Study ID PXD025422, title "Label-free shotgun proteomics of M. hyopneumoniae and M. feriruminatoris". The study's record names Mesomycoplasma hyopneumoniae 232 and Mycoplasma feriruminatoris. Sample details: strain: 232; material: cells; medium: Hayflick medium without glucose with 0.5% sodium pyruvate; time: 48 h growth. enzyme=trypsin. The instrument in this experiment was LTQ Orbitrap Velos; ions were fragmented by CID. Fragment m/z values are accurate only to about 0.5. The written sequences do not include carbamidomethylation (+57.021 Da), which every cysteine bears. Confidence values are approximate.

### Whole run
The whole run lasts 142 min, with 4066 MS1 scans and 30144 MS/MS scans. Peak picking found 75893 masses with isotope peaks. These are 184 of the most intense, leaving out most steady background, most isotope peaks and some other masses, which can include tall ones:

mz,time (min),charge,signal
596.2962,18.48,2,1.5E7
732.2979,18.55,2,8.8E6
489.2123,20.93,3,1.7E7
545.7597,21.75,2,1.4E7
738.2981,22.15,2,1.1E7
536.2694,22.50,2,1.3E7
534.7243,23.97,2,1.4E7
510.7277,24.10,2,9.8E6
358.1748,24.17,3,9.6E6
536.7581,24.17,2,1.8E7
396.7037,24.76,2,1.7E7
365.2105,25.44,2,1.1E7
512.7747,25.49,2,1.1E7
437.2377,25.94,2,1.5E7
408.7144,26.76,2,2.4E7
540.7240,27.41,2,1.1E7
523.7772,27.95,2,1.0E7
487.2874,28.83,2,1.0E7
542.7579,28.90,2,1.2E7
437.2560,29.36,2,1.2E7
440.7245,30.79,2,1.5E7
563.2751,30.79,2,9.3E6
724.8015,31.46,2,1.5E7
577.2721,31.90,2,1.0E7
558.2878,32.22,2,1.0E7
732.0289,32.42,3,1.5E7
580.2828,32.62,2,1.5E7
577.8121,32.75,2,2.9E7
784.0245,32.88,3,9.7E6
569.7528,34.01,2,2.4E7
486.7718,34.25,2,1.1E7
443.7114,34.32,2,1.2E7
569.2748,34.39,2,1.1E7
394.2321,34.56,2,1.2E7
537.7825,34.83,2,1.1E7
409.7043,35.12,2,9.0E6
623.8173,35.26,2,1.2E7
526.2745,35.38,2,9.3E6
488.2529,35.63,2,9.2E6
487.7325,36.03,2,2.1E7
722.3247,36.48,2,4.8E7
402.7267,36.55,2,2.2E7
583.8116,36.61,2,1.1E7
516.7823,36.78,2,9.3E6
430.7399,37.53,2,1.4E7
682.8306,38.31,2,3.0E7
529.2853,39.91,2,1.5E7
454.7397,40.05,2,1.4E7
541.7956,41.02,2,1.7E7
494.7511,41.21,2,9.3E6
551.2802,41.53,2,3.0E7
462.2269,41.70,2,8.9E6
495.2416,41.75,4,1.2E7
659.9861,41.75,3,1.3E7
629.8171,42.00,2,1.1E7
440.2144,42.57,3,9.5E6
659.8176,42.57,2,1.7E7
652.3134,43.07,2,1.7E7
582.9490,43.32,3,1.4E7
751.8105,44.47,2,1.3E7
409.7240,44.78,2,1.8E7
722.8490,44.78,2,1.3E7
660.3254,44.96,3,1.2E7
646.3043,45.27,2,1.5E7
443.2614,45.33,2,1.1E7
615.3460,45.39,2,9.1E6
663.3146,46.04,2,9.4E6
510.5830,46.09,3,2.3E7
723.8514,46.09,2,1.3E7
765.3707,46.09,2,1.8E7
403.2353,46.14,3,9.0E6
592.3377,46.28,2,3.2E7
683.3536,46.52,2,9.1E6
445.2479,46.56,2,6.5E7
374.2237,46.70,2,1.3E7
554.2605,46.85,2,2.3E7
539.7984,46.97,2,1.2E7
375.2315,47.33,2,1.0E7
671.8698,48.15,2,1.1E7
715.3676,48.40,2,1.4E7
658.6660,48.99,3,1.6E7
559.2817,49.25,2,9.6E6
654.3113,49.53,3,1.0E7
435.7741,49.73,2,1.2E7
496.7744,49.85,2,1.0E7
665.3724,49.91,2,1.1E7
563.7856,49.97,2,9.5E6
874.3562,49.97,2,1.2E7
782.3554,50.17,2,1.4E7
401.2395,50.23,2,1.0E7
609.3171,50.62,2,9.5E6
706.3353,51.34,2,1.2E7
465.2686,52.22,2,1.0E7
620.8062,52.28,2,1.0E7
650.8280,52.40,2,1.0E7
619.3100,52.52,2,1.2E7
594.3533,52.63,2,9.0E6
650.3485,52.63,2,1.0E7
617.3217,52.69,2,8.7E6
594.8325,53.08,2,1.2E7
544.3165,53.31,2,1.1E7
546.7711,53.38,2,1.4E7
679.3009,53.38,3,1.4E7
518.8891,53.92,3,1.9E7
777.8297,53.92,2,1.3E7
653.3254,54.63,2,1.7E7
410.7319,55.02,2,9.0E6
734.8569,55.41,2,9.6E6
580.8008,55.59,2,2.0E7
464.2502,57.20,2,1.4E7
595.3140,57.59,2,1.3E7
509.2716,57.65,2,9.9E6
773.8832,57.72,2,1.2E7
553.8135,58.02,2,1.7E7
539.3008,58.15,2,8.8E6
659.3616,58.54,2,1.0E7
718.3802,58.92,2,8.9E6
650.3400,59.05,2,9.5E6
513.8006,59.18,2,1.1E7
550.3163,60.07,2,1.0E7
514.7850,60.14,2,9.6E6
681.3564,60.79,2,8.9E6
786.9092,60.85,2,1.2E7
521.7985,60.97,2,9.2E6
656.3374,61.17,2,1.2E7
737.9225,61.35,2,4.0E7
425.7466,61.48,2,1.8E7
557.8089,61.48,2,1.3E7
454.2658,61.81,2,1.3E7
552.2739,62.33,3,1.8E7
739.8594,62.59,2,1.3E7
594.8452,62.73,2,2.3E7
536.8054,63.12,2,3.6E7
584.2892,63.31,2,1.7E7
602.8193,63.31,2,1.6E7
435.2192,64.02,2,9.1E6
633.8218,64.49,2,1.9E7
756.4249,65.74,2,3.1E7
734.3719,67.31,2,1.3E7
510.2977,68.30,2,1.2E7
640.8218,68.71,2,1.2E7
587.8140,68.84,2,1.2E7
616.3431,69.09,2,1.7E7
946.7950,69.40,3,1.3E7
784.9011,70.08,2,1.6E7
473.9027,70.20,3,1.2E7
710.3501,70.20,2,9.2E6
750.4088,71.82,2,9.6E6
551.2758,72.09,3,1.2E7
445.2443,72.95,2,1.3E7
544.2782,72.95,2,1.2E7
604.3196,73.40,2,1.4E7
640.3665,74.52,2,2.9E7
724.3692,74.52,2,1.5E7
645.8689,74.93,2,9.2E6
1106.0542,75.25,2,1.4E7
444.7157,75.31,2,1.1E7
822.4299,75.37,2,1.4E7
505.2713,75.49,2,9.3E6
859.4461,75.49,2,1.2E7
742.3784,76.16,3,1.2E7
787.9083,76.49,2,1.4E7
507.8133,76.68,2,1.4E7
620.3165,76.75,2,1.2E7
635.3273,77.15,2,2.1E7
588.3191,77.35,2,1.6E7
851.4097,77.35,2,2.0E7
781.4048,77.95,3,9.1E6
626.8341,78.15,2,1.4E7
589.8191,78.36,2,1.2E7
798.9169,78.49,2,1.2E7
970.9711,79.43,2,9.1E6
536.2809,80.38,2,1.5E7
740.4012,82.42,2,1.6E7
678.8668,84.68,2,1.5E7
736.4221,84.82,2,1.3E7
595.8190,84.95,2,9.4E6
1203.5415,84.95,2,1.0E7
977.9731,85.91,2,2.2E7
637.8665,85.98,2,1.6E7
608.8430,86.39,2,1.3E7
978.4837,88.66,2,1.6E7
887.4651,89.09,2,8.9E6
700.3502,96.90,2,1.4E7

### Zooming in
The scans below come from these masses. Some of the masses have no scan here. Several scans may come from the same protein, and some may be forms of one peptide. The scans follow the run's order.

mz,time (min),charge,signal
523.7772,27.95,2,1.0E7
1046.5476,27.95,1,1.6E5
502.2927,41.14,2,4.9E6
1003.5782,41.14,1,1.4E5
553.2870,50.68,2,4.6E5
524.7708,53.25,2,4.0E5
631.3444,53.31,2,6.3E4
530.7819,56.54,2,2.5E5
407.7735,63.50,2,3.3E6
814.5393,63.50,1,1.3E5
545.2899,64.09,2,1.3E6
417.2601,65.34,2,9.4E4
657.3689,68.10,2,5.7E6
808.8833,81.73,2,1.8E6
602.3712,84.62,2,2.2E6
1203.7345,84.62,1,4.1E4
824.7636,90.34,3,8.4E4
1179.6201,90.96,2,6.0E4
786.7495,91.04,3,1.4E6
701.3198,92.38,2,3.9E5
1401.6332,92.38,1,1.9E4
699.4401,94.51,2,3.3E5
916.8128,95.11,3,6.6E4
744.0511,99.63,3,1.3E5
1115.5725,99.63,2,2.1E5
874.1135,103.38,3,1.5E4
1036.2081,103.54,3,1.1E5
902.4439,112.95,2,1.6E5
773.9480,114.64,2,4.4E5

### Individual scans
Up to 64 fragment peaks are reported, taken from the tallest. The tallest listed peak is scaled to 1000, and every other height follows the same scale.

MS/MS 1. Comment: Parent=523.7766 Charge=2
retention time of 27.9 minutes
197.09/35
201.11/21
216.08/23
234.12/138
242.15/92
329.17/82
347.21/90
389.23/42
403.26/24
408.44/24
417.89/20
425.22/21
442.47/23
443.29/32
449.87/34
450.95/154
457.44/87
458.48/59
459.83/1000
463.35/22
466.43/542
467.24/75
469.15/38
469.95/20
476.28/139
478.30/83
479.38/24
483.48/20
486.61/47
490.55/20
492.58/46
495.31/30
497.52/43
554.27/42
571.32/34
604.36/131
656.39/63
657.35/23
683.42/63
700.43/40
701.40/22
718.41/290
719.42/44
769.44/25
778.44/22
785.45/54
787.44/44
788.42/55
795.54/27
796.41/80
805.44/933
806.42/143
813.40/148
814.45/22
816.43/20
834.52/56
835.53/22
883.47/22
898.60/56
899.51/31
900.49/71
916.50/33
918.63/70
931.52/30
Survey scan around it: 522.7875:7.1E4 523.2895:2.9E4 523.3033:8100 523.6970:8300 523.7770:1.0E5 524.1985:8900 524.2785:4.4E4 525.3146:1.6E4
Annotated peaks: 234.12 y2 | 347.21 y3 | 476.28 y4 | 604.36 y5 | 718.41 y6 | 805.44 y7 | 403.26 y7(2+) | 459.83 y8(2+) | 495.31 y9(2+) | 242.15 b3 | 329.17 b4 | 443.29 b5 | 571.32 b6 | 813.40 b8 | 787.44 y7-H2O | 788.42 y7-NH3 | 450.95 y8-H2O(2+) | 425.22 b5-H2O | 554.27 b6-NH3 | 796.41 b8-NH3 | 883.47 b9-NH3 | 785.45 a8 | 719.42 y6 13C | 806.42 y7 13C | 814.45 b8 13C
Proposed peptides:
* GAISNQEISK	confident, 99%
From: Protein p102 (P102, Q601M0, Mesomycoplasma hyopneumoniae)

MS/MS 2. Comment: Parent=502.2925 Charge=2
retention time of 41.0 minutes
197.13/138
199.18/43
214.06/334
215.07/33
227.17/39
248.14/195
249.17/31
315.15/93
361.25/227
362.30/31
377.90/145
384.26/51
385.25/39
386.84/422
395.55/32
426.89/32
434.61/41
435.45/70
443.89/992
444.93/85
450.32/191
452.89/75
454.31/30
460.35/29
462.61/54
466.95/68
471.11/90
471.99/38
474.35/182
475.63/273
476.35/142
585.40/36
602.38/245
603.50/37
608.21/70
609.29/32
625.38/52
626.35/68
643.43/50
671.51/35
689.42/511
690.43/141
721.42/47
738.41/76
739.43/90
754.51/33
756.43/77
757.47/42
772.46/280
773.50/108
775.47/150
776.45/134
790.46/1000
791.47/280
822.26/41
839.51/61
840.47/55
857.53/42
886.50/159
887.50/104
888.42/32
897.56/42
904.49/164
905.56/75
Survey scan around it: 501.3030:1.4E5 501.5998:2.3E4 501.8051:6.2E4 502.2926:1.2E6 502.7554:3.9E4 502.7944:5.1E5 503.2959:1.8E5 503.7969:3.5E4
Annotated peaks: 248.14 y2 | 361.25 y3 | 474.35 y4 | 602.38 y5 | 689.42 y6 | 790.46 y7 | 904.49 y8 | 214.06 b2 | 315.15 b3 | 643.43 b6 | 756.43 b7 | 857.53 b8 | 585.40 y5-NH3 | 772.46 y7-H2O | 386.84 y7-H2O(2+) | 886.50 y8-H2O | 443.89 y8-H2O(2+) | 197.13 b2-NH3 | 384.26 b4-H2O | 625.38 b6-H2O | 626.35 b6-NH3 | 738.41 b7-H2O | 739.43 b7-NH3 | 839.51 b8-H2O | 362.30 y3 13C | 603.50 y5 13C | 690.43 y6 13C | 757.47 b7 13C | 773.50 y7-H2O 13C | 791.47 y7 13C | 905.56 y8 13C
Proposed peptides:
* VNTSQILTK	confident, 99%
From: Protein p102 (P102, Q601M0, Mesomycoplasma hyopneumoniae)

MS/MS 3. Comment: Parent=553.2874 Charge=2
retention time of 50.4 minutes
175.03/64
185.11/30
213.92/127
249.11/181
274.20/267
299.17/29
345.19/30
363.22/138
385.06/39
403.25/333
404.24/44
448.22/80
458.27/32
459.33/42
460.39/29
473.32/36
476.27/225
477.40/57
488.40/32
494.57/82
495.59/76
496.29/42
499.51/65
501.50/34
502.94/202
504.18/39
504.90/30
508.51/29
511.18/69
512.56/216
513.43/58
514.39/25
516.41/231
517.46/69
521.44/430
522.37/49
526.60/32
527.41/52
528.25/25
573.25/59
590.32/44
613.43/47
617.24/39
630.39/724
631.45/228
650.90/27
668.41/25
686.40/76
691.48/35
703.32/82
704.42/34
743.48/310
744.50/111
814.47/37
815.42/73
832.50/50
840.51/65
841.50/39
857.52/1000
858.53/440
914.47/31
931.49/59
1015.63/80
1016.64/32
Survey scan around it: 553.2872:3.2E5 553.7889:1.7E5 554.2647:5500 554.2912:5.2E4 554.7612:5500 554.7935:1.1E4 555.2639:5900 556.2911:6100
Annotated peaks: 175.03 y1 | 274.20 y2 | 403.25 y3 | 516.41 y4 | 630.39 y5 | 743.48 y6 | 857.52 y7 | 502.94 y8(2+) | 249.11 b2 | 363.22 b3 | 476.27 b4 | 590.32 b5 | 703.32 b6 | 832.50 b7 | 931.49 b8 | 613.43 y5-NH3 | 840.51 y7-NH3 | 345.19 b3-H2O | 458.27 b4-H2O | 573.25 b5-NH3 | 686.40 b6-NH3 | 814.47 b7-H2O | 815.42 b7-NH3 | 914.47 b8-NH3 | 448.22 a4 | 404.24 y3 13C | 477.40 b4 13C | 517.46 y4 13C | 631.45 y5 13C | 704.42 b6 13C | 744.50 y6 13C | 841.50 y7-NH3 13C | 858.53 y7 13C
Proposed peptides:
* TM[+15.9949]NLNLEVR	confident, 99%
From: Protein p102 (P102, Q601M0, Mesomycoplasma hyopneumoniae)

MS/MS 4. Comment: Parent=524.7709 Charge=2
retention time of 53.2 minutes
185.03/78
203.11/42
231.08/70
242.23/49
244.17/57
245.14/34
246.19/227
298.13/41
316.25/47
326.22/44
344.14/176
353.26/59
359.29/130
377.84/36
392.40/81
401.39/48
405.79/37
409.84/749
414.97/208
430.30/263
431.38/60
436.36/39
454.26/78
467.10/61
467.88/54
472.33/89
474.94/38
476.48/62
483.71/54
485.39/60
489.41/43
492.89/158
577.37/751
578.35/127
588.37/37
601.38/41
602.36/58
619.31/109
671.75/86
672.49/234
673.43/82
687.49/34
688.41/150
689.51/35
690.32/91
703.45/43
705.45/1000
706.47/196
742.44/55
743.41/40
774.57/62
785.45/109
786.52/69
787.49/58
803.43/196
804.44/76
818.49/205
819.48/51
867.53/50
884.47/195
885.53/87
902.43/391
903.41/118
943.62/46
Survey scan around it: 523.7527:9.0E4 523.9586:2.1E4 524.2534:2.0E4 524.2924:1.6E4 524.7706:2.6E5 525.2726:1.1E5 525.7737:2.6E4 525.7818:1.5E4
Annotated peaks: 246.19 y2 | 359.29 y3 | 430.30 y4 | 577.37 y5 | 705.45 y6 | 353.26 y6(2+) | 818.49 y7 | 409.84 y7(2+) | 231.08 b2 | 344.14 b3 | 472.33 b4 | 619.31 b5 | 690.32 b6 | 803.43 b7 | 902.43 b8 | 688.41 y6-NH3 | 326.22 b3-H2O | 454.26 b4-H2O | 785.45 b7-H2O | 884.47 b8-H2O | 203.11 a2 | 316.25 a3 | 431.38 y4 13C | 578.35 y5 13C | 689.51 y6-NH3 13C | 706.47 y6 13C | 786.52 b7-H2O 13C | 804.44 b7 13C | 819.48 y7 13C | 885.53 b8-H2O 13C | 903.41 b8 13C
Proposed peptides:
* DDLQM[+15.9949]ALVK	confident, 99%
From: Protein p102 (P102, Q601M0, Mesomycoplasma hyopneumoniae)

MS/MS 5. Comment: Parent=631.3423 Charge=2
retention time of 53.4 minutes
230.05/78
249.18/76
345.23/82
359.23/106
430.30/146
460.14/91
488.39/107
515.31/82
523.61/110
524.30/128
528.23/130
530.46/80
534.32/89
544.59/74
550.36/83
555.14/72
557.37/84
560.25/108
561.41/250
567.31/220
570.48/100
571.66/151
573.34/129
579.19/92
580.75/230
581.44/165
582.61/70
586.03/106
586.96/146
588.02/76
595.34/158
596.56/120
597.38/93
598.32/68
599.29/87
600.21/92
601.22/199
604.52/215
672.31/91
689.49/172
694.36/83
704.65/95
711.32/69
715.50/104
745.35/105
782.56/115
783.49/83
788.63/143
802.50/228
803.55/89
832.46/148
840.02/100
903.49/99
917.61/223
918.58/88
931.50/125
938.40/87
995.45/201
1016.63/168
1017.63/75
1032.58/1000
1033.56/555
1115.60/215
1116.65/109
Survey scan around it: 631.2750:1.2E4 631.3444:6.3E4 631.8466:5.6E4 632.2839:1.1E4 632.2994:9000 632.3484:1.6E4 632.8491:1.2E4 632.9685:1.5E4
Relative to scan 4, this peptide measures about 213.14 Da heavier. Recurring here: that scan's y3 and y4. Shifted by that mass: scan 4's b5 to 832.46 (b7 here), b6 to 903.49 (b8 here), b7 to 1016.63 (b9 here), b8 to 1115.60 (b10 here).
Annotated peaks: 359.23 y3 | 430.30 y4 | 561.41 y5 | 689.49 y6 | 802.50 y7 | 917.61 y8 | 1032.58 y9 | 230.05 b2 | 345.23 b3 | 460.14 b4 | 573.34 b5 | 832.46 b7 | 903.49 b8 | 1016.63 b9 | 1115.60 b10 | 803.55 y7 13C | 918.58 y8 13C | 1017.63 b9 13C | 1033.56 y9 13C | 1116.65 b10 13C
Proposed peptides:
* TKDDLQMALVK	confident, 99%
From: Protein p102 (P102, Q601M0, Mesomycoplasma hyopneumoniae)

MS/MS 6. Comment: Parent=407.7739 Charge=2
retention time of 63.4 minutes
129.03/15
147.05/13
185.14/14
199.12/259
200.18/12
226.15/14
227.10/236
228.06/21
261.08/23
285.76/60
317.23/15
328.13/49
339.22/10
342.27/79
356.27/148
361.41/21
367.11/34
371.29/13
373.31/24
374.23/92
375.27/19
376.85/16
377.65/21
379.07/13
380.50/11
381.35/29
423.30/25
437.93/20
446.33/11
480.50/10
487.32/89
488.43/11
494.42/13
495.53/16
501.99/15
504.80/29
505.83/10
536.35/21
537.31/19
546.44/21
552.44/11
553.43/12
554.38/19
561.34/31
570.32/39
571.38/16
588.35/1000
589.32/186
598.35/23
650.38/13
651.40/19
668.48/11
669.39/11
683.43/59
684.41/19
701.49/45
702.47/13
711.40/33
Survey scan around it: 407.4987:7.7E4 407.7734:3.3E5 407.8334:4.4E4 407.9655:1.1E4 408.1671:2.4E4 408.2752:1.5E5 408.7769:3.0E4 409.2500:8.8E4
Annotated peaks: 261.08 y2 | 374.23 y3 | 487.32 y4 | 588.35 y5 | 701.49 y6 | 227.10 b2 | 328.13 b3 | 356.27 y3-H2O | 570.32 y5-H2O | 683.43 y6-H2O | 423.30 b4-H2O | 536.35 b5-H2O | 199.12 a2 | 375.27 y3 13C | 488.43 y4 13C | 571.38 y5-H2O 13C | 589.32 y5 13C | 702.47 y6 13C
Proposed peptides:
* LLTLLNK	confident, 99%
From: Protein p102 (P102, Q601M0, Mesomycoplasma hyopneumoniae)

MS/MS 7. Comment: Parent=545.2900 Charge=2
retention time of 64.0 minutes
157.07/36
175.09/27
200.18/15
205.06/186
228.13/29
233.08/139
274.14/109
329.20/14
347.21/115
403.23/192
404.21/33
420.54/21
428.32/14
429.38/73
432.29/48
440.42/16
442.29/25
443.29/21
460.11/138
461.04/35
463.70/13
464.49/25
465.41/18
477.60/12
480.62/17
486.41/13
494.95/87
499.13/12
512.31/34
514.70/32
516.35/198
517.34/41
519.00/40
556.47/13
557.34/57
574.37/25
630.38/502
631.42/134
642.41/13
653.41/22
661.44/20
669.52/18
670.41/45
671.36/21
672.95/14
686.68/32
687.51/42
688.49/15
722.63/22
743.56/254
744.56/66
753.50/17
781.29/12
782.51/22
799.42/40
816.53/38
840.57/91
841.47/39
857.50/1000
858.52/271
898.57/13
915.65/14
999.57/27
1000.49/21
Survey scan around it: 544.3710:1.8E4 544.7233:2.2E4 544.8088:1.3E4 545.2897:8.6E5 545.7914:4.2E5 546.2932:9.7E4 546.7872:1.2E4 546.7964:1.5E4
Compared with scan 3, the neutral mass is about 15.99 Da lighter. The peaks in common include scan 3's y1, y2, y3, y4, y5, y6 and y7. Moved by the same mass: that scan's b2 to 233.08, b3 to 347.21, b4 to 460.11, b5 to 574.37, b6 to 687.51.
Annotated peaks: 175.09 y1 | 274.14 y2 | 403.23 y3 | 516.35 y4 | 630.38 y5 | 743.56 y6 | 857.50 y7 | 429.38 y7(2+) | 494.95 y8(2+) | 233.08 b2 | 347.21 b3 | 460.11 b4 | 574.37 b5 | 687.51 b6 | 816.53 b7 | 157.07 y1-H2O | 840.57 y7-NH3 | 442.29 b4-H2O | 557.34 b5-NH3 | 670.41 b6-NH3 | 799.42 b7-NH3 | 205.06 a2 | 432.29 a4 | 404.21 y3 13C | 461.04 b4 13C | 517.34 y4 13C | 631.42 y5 13C | 671.36 b6-NH3 13C | 688.49 b6 13C | 744.56 y6 13C | 841.47 y7-NH3 13C | 858.52 y7 13C
Proposed peptides:
* TMNLNLEVR	confident, 99%
From: Protein p102 (P102, Q601M0, Mesomycoplasma hyopneumoniae)

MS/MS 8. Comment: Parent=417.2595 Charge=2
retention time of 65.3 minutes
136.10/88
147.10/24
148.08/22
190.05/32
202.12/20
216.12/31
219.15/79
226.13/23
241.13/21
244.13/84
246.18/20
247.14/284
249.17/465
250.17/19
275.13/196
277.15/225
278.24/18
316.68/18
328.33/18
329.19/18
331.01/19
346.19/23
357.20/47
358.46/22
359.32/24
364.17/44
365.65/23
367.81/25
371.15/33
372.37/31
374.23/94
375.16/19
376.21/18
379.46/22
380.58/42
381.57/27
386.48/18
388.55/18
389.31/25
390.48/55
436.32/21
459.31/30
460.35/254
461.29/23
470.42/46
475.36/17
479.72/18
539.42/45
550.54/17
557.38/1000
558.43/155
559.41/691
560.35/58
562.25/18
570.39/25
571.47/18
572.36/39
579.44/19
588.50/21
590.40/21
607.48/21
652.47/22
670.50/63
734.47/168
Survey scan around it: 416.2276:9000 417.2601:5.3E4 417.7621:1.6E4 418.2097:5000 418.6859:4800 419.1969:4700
Annotated peaks: 147.10 y1 | 244.13 y2 | 357.20 y3 | 470.42 y4 | 557.38 y5 | 670.50 y6 | 277.15 b2 | 364.17 b3 | 590.40 b5 | 226.13 y2-H2O | 539.42 y5-H2O | 652.47 y6-H2O | 346.19 b3-H2O | 459.31 b4-H2O | 572.36 b5-H2O | 249.17 a2 | 558.43 y5 13C
Proposed peptides:
* YLSIIPK	confident, 99%
From: Protein p102 (P102, Q601M0, Mesomycoplasma hyopneumoniae)

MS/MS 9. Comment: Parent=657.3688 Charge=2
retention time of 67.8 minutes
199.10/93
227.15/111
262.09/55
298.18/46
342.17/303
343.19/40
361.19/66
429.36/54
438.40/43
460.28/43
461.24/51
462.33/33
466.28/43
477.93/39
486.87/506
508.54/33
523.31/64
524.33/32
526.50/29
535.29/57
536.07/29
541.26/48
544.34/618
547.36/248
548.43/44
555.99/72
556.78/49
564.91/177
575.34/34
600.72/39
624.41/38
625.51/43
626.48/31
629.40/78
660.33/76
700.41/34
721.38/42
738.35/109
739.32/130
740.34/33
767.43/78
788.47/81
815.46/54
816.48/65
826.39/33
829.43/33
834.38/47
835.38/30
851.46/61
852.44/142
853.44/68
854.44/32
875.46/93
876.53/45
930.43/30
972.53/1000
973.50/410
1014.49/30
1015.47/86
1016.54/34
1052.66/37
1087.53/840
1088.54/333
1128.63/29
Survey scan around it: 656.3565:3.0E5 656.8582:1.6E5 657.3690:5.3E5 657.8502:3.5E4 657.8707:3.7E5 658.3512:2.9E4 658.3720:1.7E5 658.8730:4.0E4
Annotated peaks: 262.09 y2 | 361.19 y3 | 460.28 y4 | 547.36 y5 | 660.33 y6 | 788.47 y7 | 875.46 y8 | 972.53 y9 | 486.87 y9(2+) | 1087.53 y10 | 544.34 y10(2+) | 227.15 b2 | 342.17 b3 | 767.43 b7 | 854.44 b8 | 1052.66 b10 | 199.10 a2 | 739.32 a7 | 548.43 y5 13C | 876.53 y8 13C | 973.50 y9 13C | 1088.54 y10 13C
Proposed peptides:
* LLDPSQISVVDK	confident, 99%
From: Protein p102 (P102, Q601M0, Mesomycoplasma hyopneumoniae)

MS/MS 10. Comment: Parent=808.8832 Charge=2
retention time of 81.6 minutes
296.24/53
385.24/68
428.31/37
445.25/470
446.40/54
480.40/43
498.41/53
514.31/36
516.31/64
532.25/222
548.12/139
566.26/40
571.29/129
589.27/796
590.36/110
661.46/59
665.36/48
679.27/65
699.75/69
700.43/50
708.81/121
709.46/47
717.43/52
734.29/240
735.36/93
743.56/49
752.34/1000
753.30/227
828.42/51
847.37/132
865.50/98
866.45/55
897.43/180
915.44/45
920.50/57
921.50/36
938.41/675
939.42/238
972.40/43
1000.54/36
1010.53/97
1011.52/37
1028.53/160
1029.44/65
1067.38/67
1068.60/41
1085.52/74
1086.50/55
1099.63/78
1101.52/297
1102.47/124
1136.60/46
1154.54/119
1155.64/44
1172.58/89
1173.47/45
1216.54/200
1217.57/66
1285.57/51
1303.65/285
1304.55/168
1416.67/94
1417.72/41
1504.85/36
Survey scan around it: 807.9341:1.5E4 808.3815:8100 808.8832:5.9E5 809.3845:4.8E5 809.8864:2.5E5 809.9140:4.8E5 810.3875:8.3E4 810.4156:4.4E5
Annotated peaks: 445.25 y4 | 532.25 y5 | 589.27 y6 | 752.34 y7 | 938.41 y8 | 1101.52 y9 | 1216.54 y10 | 1303.65 y11 | 1416.67 y12 | 708.81 y12(2+) | 516.31 b5 | 679.27 b6 | 865.50 b7 | 1028.53 b8 | 1085.52 b9 | 1172.58 b10 | 428.31 y4-NH3 | 514.31 y5-H2O | 571.29 y6-H2O | 734.29 y7-H2O | 920.50 y8-H2O | 1285.57 y11-H2O | 296.24 b3-H2O | 498.41 b5-H2O | 661.46 b6-H2O | 847.37 b7-H2O | 1010.53 b8-H2O | 1154.54 b10-H2O | 1000.54 a8 | 446.40 y4 13C | 590.36 y6 13C | 753.30 y7 13C | 866.45 b7 13C | 939.42 y8 13C | 1011.52 b8-H2O 13C | 1029.44 b8 13C | 1086.50 b9 13C | 1102.47 y9 13C | 1155.64 b10-H2O 13C | 1173.47 b10 13C | 1217.57 y10 13C | 1304.55 y11 13C | 1417.72 y12 13C
Proposed peptides:
* ISLSDYWYGSPNSK	confident, 99%
From: Protein p102 (P102, Q601M0, Mesomycoplasma hyopneumoniae)

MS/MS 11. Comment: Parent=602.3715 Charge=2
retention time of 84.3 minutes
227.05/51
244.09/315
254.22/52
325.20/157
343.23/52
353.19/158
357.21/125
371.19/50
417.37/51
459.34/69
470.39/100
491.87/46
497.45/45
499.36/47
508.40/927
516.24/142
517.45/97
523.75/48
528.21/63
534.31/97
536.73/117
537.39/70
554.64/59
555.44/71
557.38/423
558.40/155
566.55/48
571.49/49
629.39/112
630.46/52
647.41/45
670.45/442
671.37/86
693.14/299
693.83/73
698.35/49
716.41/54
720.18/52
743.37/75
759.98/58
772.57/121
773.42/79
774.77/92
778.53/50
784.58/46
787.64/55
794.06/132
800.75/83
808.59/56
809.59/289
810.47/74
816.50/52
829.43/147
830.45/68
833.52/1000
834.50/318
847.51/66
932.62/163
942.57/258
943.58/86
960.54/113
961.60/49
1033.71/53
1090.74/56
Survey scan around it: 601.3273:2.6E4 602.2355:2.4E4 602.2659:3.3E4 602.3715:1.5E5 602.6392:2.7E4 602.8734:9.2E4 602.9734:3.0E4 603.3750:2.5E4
Against scan 8, the neutral mass is about 370.22 Da heavier. Recurring here: scan 8's y3, y4, y5 and y6. Moved by the same mass: that scan's b2 to 647.41 (b6 here), b5 to 960.54 (b9 here).
Annotated peaks: 357.21 y3 | 470.39 y4 | 557.38 y5 | 670.45 y6 | 833.52 y7 | 417.37 y7(2+) | 932.62 y8 | 1033.71 y9 | 1090.74 y10 | 371.19 b4 | 534.31 b5 | 647.41 b6 | 847.51 b8 | 960.54 b9 | 227.05 y2-NH3 | 816.50 y7-NH3 | 508.40 y9-H2O(2+) | 254.22 b3-H2O | 353.19 b4-H2O | 516.24 b5-H2O | 629.39 b6-H2O | 716.41 b7-H2O | 829.43 b8-H2O | 942.57 b9-H2O | 343.23 a4 | 244.09 y2 or a3 | 558.40 y5 13C | 630.46 b6-H2O 13C | 671.37 y6 13C | 830.45 b8-H2O 13C | 834.50 y7 13C | 943.58 b9-H2O 13C | 961.60 b9 13C
Proposed peptides:
* IGTVYLSIIPK	confident, 99%
From: Protein p102 (P102, Q601M0, Mesomycoplasma hyopneumoniae)

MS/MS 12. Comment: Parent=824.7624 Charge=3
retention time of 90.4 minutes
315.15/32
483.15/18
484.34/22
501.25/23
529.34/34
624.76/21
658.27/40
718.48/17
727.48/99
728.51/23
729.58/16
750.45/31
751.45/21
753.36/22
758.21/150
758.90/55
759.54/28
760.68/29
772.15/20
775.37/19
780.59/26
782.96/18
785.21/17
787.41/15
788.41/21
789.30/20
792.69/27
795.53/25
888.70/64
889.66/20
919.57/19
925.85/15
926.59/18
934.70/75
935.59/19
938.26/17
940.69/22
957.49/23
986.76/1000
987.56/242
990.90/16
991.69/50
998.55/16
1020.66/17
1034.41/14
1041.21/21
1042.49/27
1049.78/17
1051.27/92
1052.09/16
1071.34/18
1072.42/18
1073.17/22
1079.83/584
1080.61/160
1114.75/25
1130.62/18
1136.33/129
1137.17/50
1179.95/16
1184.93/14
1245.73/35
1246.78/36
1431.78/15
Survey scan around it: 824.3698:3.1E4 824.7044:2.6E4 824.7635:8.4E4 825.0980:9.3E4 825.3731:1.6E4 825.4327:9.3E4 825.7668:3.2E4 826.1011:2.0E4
Annotated peaks: 727.48 y6 | 1246.78 y10 | 888.70 y15(2+) | 986.76 y17(2+) | 658.27 y17(3+) | 1051.27 y18(2+) | 1079.83 y19(2+) | 1136.33 y20(2+) | 315.15 b3 | 501.25 b5 | 957.49 b9 | 759.54 b14(2+) | 484.34 b5-NH3 | 758.21 y20(3+) or y13(2+) | 728.51 y6 13C
Proposed peptides:
* NSLGEPVFLGPDYQLDPVLDRK	confident, 99%
From: Protein p102 (P102, Q601M0, Mesomycoplasma hyopneumoniae)

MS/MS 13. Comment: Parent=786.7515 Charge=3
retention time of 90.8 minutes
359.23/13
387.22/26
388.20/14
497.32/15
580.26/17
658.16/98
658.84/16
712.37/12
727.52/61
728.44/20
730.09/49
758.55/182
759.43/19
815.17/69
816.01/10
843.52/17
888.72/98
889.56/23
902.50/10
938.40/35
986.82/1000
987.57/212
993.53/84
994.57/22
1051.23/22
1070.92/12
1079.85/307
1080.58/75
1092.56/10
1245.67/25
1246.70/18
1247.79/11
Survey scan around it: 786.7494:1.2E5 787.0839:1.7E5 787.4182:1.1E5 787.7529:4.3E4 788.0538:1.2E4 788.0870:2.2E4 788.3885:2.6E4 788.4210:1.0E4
Compared with scan 12, the neutral mass is about 114.03 Da lighter. Shared peaks include scan 12's y6, y10, y15(2+), y17(2+), y17(3+), y18(2+) and y19(2+). Moved by the same mass: that scan's b5 to 387.22 (b4 here), b9 to 843.52 (b8 here).
Annotated peaks: 727.52 y6 | 1246.70 y10 | 730.09 y12(2+) | 758.55 y13(2+) | 815.17 y14(2+) | 888.72 y15(2+) | 986.82 y17(2+) | 658.16 y17(3+) | 1051.23 y18(2+) | 1079.85 y19(2+) | 387.22 b4 | 843.52 b8 | 728.44 y6 13C | 1247.79 y10 13C
Proposed peptides:
* SLGEPVFLGPDYQLDPVLDRK	probable, 90%
From: Protein p102 (P102, Q601M0, Mesomycoplasma hyopneumoniae)

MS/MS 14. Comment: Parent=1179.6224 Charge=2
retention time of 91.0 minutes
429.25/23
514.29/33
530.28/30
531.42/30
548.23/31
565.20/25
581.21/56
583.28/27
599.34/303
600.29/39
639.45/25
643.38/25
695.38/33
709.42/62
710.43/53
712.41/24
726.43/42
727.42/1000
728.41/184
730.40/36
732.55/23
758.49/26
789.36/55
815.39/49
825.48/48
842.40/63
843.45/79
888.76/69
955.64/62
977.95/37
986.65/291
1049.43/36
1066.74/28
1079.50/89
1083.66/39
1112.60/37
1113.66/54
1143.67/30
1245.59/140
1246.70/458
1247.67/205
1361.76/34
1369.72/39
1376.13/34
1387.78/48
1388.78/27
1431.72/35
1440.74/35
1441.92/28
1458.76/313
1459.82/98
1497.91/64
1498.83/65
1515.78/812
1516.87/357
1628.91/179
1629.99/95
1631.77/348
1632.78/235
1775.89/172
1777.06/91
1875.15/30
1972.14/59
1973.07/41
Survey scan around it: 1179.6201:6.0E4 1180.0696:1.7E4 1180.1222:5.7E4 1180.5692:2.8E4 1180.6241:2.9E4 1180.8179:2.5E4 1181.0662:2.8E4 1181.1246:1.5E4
Same neutral mass as scan 13, at another charge and at about the same time. Recurring here: that scan's b8, y6, y10, y13(2+), y17(2+) and y19(2+).
Annotated peaks: 727.42 y6 | 842.40 y7 | 955.64 y8 | 1083.66 y9 | 1246.70 y10 | 1361.76 y11 | 1458.76 y12 | 1515.78 y13 | 758.49 y13(2+) | 1628.91 y14 | 1775.89 y15 | 1972.14 y17 | 986.65 y17(2+) | 1079.50 y19(2+) | 583.28 b6 | 730.40 b7 | 843.45 b8 | 1112.60 b11 | 1631.77 b15 | 514.29 y4-NH3 | 709.42 y6-H2O | 1440.74 y12-H2O | 1497.91 y13-H2O | 565.20 b6-H2O | 712.41 b7-H2O | 728.41 y6 13C | 1247.67 y10 13C | 1441.92 y12-H2O 13C | 1459.82 y12 13C | 1516.87 y13 13C | 1629.99 y14 13C | 1632.78 b15 13C | 1777.06 y15 13C | 1973.07 y17 13C
Proposed peptides:
* SLGEPVFLGPDYQLDPVLDRK	confident, 99%
From: Protein p102 (P102, Q601M0, Mesomycoplasma hyopneumoniae)

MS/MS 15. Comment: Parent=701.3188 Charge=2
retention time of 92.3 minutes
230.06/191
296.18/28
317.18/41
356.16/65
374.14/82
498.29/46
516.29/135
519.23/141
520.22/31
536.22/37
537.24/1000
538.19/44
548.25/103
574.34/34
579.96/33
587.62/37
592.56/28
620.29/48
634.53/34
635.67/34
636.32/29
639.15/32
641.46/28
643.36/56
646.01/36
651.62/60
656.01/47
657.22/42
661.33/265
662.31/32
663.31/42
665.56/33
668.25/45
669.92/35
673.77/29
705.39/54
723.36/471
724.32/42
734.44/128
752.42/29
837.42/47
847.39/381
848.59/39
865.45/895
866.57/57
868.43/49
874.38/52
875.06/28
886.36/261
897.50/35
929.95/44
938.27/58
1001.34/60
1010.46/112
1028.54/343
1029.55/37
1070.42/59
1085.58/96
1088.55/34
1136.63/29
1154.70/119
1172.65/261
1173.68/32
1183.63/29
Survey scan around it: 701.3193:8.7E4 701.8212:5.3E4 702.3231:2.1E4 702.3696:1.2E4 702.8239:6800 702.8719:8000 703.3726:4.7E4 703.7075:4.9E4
Against scan 10, this peptide measures about 215.13 Da lighter. Recurring here: that scan's b5, b7, b8, b9 and b10. Shifted by that mass: scan 10's y4 to 230.06 (y2 here), y5 to 317.18 (y3 here), y6 to 374.14 (y4 here), y7 to 537.24 (y5 here), y8 to 723.36 (y6 here).
Annotated peaks: 230.06 y2 | 317.18 y3 | 374.14 y4 | 537.24 y5 | 723.36 y6 | 886.36 y7 | 1001.34 y8 | 1088.55 y9 | 516.29 b5 | 865.45 b7 | 1028.54 b8 | 1085.58 b9 | 1172.65 b10 | 356.16 y4-H2O | 519.23 y5-H2O | 705.39 y6-H2O | 868.43 y7-H2O | 1070.42 y9-H2O | 296.18 b3-H2O | 498.29 b5-H2O | 661.33 b6-H2O | 847.39 b7-H2O | 1010.46 b8-H2O | 837.42 a7 | 538.19 y5 13C | 662.31 b6-H2O 13C | 724.32 y6 13C | 848.59 b7-H2O 13C | 866.57 b7 13C | 1029.55 b8 13C | 1173.68 b10 13C
Proposed peptides:
* ISLSDYWYGSPN	confident, 99%
From: Protein p102 (P102, Q601M0, Mesomycoplasma hyopneumoniae)

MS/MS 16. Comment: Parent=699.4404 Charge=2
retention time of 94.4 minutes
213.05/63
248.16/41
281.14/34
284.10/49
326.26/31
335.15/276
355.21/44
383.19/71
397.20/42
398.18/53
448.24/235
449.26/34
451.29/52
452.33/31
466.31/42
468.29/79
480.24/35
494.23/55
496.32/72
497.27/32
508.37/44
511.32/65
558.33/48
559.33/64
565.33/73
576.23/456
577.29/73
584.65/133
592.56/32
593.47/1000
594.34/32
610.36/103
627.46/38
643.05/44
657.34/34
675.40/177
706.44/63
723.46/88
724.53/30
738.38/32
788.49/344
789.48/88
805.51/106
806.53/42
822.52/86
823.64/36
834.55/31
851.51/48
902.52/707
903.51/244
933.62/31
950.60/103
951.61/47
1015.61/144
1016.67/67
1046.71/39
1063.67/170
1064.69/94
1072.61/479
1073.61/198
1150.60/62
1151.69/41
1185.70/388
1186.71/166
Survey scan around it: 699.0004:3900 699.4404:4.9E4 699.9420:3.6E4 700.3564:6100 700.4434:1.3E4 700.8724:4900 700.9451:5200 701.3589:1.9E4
Annotated peaks: 248.16 y2 | 335.15 y3 | 448.24 y4 | 576.23 y5 | 675.40 y6 | 788.49 y7 | 902.52 y8 | 1015.61 y9 | 508.37 y9(2+) | 1072.61 y10 | 1185.70 y11 | 593.47 y11(2+) | 643.05 y12(2+) | 213.05 b2 | 326.26 b3 | 383.19 b4 | 496.32 b5 | 610.36 b6 | 723.46 b7 | 822.52 b8 | 950.60 b9 | 1063.67 b10 | 1150.60 b11 | 558.33 y5-H2O | 559.33 y5-NH3 | 657.34 y6-H2O | 706.44 b7-NH3 | 805.51 b8-NH3 | 933.62 b9-NH3 | 1046.71 b10-NH3 | 355.21 a4 | 468.29 a5 | 449.26 y4 13C | 497.27 b5 13C | 577.29 y5 13C | 724.53 b7 13C | 789.48 y7 13C | 806.53 b8-NH3 13C | 823.64 b8 13C | 903.51 y8 13C | 951.61 b9 13C | 1016.67 y9 13C | 1064.69 b10 13C | 1073.61 y10 13C | 1151.69 b11 13C | 1186.71 y11 13C
Proposed peptides:
* LVLGLNLVQISTK	confident, 99%
From: Protein p102 (P102, Q601M0, Mesomycoplasma hyopneumoniae)

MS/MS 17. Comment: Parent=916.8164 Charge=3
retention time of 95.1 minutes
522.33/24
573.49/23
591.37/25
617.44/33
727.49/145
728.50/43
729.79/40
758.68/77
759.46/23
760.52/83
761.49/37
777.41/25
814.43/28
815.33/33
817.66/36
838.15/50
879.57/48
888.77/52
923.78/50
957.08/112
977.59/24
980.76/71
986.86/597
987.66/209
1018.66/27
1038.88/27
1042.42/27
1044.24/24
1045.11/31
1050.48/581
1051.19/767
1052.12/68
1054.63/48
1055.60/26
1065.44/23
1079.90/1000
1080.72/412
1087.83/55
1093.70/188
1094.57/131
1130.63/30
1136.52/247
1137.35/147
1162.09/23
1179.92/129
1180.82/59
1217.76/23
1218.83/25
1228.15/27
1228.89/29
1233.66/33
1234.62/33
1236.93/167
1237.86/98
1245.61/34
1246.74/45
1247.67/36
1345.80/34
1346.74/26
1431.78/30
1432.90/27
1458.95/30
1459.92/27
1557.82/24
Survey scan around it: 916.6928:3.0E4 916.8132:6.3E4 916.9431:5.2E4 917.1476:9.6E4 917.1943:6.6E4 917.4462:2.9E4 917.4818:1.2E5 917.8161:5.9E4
Against scan 12, the neutral mass is about 276.16 Da heavier. Shared peaks include scan 12's y6, y10, y17(2+), y18(2+), y19(2+) and y20(2+). Moved by the same mass: scan 12's b3 to 591.37 (b5 here), b5 to 777.41 (b7 here), b9 to 1233.66 (b11 here).
Annotated peaks: 727.49 y6 | 1246.74 y10 | 1458.95 y12 | 729.79 y12(2+) | 758.68 y13(2+) | 986.86 y17(2+) | 1051.19 y18(2+) | 1079.90 y19(2+) | 1136.52 y20(2+) | 1179.92 y21(2+) | 1236.93 y22(2+) | 591.37 b5 | 777.41 b7 | 1233.66 b11 | 760.52 b7-NH3 | 728.50 y6 13C | 761.49 b7-NH3 13C | 1247.67 y10 13C | 1459.92 y12 13C
Proposed peptides:
* LYNSLGEPVFLGPDYQLDPVLDRK	confident, 99%
From: Protein p102 (P102, Q601M0, Mesomycoplasma hyopneumoniae)

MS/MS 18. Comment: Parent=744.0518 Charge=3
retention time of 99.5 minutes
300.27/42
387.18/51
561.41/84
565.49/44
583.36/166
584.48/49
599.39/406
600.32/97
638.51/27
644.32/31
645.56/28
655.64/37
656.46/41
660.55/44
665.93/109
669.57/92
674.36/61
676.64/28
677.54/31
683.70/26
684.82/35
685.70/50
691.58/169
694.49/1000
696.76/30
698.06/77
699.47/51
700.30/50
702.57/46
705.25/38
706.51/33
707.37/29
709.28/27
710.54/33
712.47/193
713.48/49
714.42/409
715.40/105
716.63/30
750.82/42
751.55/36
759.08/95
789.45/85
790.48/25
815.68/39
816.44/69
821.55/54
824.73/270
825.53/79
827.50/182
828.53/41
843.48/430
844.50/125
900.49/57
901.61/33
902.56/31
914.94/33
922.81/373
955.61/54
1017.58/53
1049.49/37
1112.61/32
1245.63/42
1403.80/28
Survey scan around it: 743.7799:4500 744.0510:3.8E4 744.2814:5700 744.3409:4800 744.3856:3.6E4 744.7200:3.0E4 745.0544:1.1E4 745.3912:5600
Against scan 14, the neutral mass is about 128.10 Da lighter. The peaks in common include that scan's b6, b8 and b11. Moved by the same mass, divided by the ion's charge: that scan's y6 to 599.39 (y5 here), y7 to 714.42 (y6 here), y8 to 827.50 (y7 here), y9 to 955.61 (y8 here), y13(2+) to 694.49 (y12(2+) here).
Annotated peaks: 599.39 y5 | 300.27 y5(2+) | 714.42 y6 | 827.50 y7 | 955.61 y8 | 665.93 y11(2+) | 694.49 y12(2+) | 824.73 y14(2+) | 922.81 y16(2+) | 387.18 b4 | 583.36 b6 | 843.48 b8 | 900.49 b9 | 1112.61 b11 | 638.51 b12(2+) | 1403.80 b13 | 759.08 b14(2+) | 712.47 b7-H2O | 584.48 b6 13C | 600.32 y5 13C | 713.48 b7-H2O 13C | 715.40 y6 13C | 828.53 y7 13C | 844.50 b8 13C | 901.61 b9 13C
Proposed peptides:
* SLGEPVFLGPDYQLDPVLDR	confident, 99%
From: Protein p102 (P102, Q601M0, Mesomycoplasma hyopneumoniae)

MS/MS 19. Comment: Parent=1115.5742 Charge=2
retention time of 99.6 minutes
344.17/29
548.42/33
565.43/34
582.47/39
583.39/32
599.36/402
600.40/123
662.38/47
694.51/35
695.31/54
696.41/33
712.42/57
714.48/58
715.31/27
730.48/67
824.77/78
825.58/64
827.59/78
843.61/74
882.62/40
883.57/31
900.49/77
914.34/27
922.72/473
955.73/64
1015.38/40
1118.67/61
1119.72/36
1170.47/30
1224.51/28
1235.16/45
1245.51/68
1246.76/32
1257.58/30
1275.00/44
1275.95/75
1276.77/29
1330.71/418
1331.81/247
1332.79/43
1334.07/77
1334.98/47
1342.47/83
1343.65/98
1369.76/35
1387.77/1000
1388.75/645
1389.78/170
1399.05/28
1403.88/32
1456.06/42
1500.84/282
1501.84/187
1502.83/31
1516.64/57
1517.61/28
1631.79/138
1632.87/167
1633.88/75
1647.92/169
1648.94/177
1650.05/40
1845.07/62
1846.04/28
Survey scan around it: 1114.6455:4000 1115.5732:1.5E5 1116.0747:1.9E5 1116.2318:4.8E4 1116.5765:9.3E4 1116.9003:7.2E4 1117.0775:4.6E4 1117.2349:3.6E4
Same neutral mass as scan 18, at another charge and at about the same time. Recurring here: scan 18's b9, b13, y5, y6, y7, y8, y12(2+) and y16(2+).
Annotated peaks: 599.36 y5 | 714.48 y6 | 827.59 y7 | 955.73 y8 | 1118.67 y9 | 1330.71 y11 | 1387.77 y12 | 694.51 y12(2+) | 1500.84 y13 | 1647.92 y14 | 922.72 y16(2+) | 730.48 b7 | 843.61 b8 | 900.49 b9 | 1403.88 b13 | 1631.79 b15 | 582.47 y5-NH3 | 1369.76 y12-H2O | 565.43 b6-H2O | 712.42 b7-H2O | 882.62 b9-H2O | 1257.58 b12-H2O | 600.40 y5 13C | 715.31 y6 13C | 1119.72 y9 13C | 1331.81 y11 13C | 1388.75 y12 13C | 1501.84 y13 13C | 1632.87 b15 13C | 1648.94 y14 13C
Proposed peptides:
* SLGEPVFLGPDYQLDPVLDR	confident, 99%
From: Protein p102 (P102, Q601M0, Mesomycoplasma hyopneumoniae)

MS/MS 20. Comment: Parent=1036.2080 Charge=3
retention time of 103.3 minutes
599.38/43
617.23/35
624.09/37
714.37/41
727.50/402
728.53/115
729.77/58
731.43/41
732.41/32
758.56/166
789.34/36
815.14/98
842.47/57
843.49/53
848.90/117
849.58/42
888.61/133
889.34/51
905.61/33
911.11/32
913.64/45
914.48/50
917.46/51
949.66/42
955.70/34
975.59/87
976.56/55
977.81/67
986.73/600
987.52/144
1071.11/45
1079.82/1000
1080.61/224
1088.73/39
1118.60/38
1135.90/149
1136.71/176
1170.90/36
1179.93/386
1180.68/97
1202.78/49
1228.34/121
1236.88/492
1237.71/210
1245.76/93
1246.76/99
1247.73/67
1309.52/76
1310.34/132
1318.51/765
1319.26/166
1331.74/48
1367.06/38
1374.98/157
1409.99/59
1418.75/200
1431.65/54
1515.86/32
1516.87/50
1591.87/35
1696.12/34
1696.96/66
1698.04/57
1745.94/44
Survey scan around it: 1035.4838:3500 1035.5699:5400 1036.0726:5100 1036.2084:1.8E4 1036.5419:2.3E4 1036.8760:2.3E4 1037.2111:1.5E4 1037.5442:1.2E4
Relative to scan 17, this peptide measures about 358.17 Da heavier. Shared peaks include that scan's y6, y10, y13(2+), y17(2+), y19(2+), y21(2+) and y22(2+). Moved by the same mass: that scan's b5 to 949.66 (b9 here), b11 to 1591.87 (b15 here).
Annotated peaks: 727.50 y6 | 842.47 y7 | 955.70 y8 | 1246.76 y10 | 624.09 y10(2+) | 1515.86 y13 | 758.56 y13(2+) | 815.14 y14(2+) | 888.61 y15(2+) | 986.73 y17(2+) | 1079.82 y19(2+) | 1179.93 y21(2+) | 1236.88 y22(2+) | 1318.51 y23(2+) | 1374.98 y24(2+) | 949.66 b9 | 1331.74 b13 | 1591.87 b15 | 1745.94 b17 | 1118.60 b11-NH3 | 1135.90 y20(2+) or b11 | 728.53 y6 13C | 1247.73 y10 13C
Proposed peptides:
* ASLSLYNSLGEPVFLGPDYQLDPVLDRK	confident, 99%
From: Protein p102 (P102, Q601M0, Mesomycoplasma hyopneumoniae)

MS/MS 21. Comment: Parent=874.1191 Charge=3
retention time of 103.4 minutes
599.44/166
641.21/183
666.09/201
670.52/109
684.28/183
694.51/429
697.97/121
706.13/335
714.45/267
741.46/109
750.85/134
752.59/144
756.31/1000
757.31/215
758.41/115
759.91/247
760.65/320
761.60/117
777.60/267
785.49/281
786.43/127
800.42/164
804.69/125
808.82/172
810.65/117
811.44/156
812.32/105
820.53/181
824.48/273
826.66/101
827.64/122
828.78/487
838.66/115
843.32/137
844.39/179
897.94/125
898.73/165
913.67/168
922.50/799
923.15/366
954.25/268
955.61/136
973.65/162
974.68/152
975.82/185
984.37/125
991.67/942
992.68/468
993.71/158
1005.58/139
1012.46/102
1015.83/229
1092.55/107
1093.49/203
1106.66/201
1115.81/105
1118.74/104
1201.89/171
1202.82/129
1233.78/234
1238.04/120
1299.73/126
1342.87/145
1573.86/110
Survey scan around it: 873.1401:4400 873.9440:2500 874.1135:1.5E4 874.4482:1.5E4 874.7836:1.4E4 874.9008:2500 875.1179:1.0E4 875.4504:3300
Relative to scan 17, the neutral mass is about 128.09 Da lighter. Recurring here: scan 17's b7. Moved by the same mass, divided by the ion's charge: scan 17's y6 to 599.44 (y5 here), y10 to 1118.74 (y9 here), y12(2+) to 666.09 (y11(2+) here), y17(2+) to 922.50 (y16(2+) here), y19(2+) to 1015.83 (y18(2+) here).
Annotated peaks: 599.44 y5 | 714.45 y6 | 827.64 y7 | 955.61 y8 | 1118.74 y9 | 666.09 y11(2+) | 922.50 y16(2+) | 1015.83 y18(2+) | 1115.81 y20(2+) | 777.60 b7 | 973.65 b9 | 897.94 b16(2+) | 954.25 b17(2+) | 694.51 y12(2+) or b13(2+) | 824.48 y14(2+) or b15-H2O(2+) | 1233.78 y10 or b11
Proposed peptides:
* LYNSLGEPVFLGPDYQLDPVLDR	confident, 99%
From: Protein p102 (P102, Q601M0, Mesomycoplasma hyopneumoniae)

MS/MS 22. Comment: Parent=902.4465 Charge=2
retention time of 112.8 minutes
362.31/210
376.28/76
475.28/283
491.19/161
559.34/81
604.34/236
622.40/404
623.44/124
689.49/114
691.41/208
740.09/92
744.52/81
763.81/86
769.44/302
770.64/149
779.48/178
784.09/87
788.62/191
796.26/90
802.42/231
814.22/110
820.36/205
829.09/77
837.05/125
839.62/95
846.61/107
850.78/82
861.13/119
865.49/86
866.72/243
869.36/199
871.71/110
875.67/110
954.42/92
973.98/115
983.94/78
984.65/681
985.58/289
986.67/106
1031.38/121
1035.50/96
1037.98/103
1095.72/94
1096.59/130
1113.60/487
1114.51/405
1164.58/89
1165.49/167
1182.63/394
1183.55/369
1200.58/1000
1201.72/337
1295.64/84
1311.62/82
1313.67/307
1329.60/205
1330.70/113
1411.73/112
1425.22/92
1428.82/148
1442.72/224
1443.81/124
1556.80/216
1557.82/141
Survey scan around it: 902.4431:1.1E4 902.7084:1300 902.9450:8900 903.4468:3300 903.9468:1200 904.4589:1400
Annotated peaks: 362.31 y3 | 475.28 y4 | 622.40 y5 | 769.44 y6 | 984.65 y8 | 1113.60 y9 | 1200.58 y10 | 1313.67 y11 | 1428.82 y12 | 788.62 y13(2+) | 376.28 b3 | 491.19 b4 | 604.34 b5 | 691.41 b6 | 820.36 b7 | 1035.50 b9 | 1182.63 b10 | 1329.60 b11 | 1442.72 b12 | 1556.80 b13 | 865.49 y7-H2O | 1096.59 y9-NH3 | 1411.73 y12-NH3 | 802.42 b7-H2O | 1164.58 b10-H2O | 1165.49 b10-NH3 | 1311.62 b11-H2O | 623.44 y5 13C | 770.64 y6 13C | 985.58 y8 13C | 1114.51 y9 13C | 1183.55 b10 13C | 1201.72 y10 13C | 1330.70 b11 13C | 1443.81 b12 13C
Proposed peptides:
* DLFDLSETNFFLNTK	confident, 99%
From: Protein p102 (P102, Q601M0, Mesomycoplasma hyopneumoniae)

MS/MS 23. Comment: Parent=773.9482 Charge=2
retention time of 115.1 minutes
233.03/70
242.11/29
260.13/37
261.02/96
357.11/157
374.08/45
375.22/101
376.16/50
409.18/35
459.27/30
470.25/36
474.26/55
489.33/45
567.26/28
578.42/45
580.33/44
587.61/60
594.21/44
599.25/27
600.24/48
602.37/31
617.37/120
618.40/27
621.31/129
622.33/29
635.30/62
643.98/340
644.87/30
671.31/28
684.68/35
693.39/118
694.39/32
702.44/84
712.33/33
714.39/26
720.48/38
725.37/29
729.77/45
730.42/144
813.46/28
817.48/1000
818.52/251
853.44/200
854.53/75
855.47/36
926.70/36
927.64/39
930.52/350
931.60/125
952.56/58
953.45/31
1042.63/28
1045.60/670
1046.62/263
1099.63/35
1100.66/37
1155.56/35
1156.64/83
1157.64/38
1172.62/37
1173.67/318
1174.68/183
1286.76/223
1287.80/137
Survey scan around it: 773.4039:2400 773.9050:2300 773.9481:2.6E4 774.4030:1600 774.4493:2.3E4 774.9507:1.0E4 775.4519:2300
Annotated peaks: 260.13 y2 | 375.22 y3 | 474.26 y4 | 621.31 y5 | 720.48 y6 | 817.48 y7 | 930.52 y8 | 1045.60 y9 | 1173.67 y10 | 1286.76 y11 | 643.98 y11(2+) | 261.02 b2 | 617.37 b5 | 730.42 b6 | 1172.62 b10 | 242.11 y2-H2O | 1156.64 y10-NH3 | 599.25 b5-H2O | 600.24 b5-NH3 | 712.33 b6-H2O | 702.44 y6-H2O or a6 | 618.40 b5 13C | 622.33 y5 13C | 818.52 y7 13C | 931.60 y8 13C | 1046.62 y9 13C | 1157.64 y10-NH3 13C | 1174.68 y10 13C
Proposed peptides:
* FIIQDLPVFVDLK	confident, 99%
From: Protein p102 (P102, Q601M0, Mesomycoplasma hyopneumoniae)

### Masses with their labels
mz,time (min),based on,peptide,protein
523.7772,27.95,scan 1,GAISNQEISK,P102
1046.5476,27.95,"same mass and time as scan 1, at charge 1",GAISNQEISK,P102
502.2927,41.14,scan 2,VNTSQILTK,P102
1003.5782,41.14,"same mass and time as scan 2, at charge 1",VNTSQILTK,P102
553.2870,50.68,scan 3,TM[+15.9949]NLNLEVR,P102
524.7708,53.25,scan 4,DDLQM[+15.9949]ALVK,P102
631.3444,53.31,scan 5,TKDDLQMALVK,P102
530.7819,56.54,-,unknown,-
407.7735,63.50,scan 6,LLTLLNK,P102
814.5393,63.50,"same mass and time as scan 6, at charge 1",LLTLLNK,P102
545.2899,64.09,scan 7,TMNLNLEVR,P102
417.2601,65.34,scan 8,YLSIIPK,P102
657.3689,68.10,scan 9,LLDPSQISVVDK,P102
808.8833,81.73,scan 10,ISLSDYWYGSPNSK,P102
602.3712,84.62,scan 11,IGTVYLSIIPK,P102
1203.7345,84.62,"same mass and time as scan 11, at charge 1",IGTVYLSIIPK,P102
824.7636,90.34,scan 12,NSLGEPVFLGPDYQLDPVLDRK,P102
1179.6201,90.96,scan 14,SLGEPVFLGPDYQLDPVLDRK,P102
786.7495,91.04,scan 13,SLGEPVFLGPDYQLDPVLDRK,P102
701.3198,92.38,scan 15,ISLSDYWYGSPN,P102
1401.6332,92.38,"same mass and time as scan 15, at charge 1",ISLSDYWYGSPN,P102
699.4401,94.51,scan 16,LVLGLNLVQISTK,P102
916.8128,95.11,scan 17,LYNSLGEPVFLGPDYQLDPVLDRK,P102
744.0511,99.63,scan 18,SLGEPVFLGPDYQLDPVLDR,P102
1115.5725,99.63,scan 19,SLGEPVFLGPDYQLDPVLDR,P102
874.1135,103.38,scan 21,LYNSLGEPVFLGPDYQLDPVLDR,P102
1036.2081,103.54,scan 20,ASLSLYNSLGEPVFLGPDYQLDPVLDRK,P102
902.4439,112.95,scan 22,DLFDLSETNFFLNTK,P102
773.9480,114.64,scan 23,FIIQDLPVFVDLK,P102

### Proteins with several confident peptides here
- Scans 1, 2, 3, 4, 5, 6, 7, 8, 9, 10, 11, 12, 13, 14, 15, 16, 17, 18, 19, 20, 21, 22 and 23: 20 peptides of Protein p102 (P102, Q601M0, Mesomycoplasma hyopneumoniae). These scans cover residues 217-244, 246-252, 256-268, 270-288, 304-314, 317-339, 345-382 and 408-420 of its 904 residues.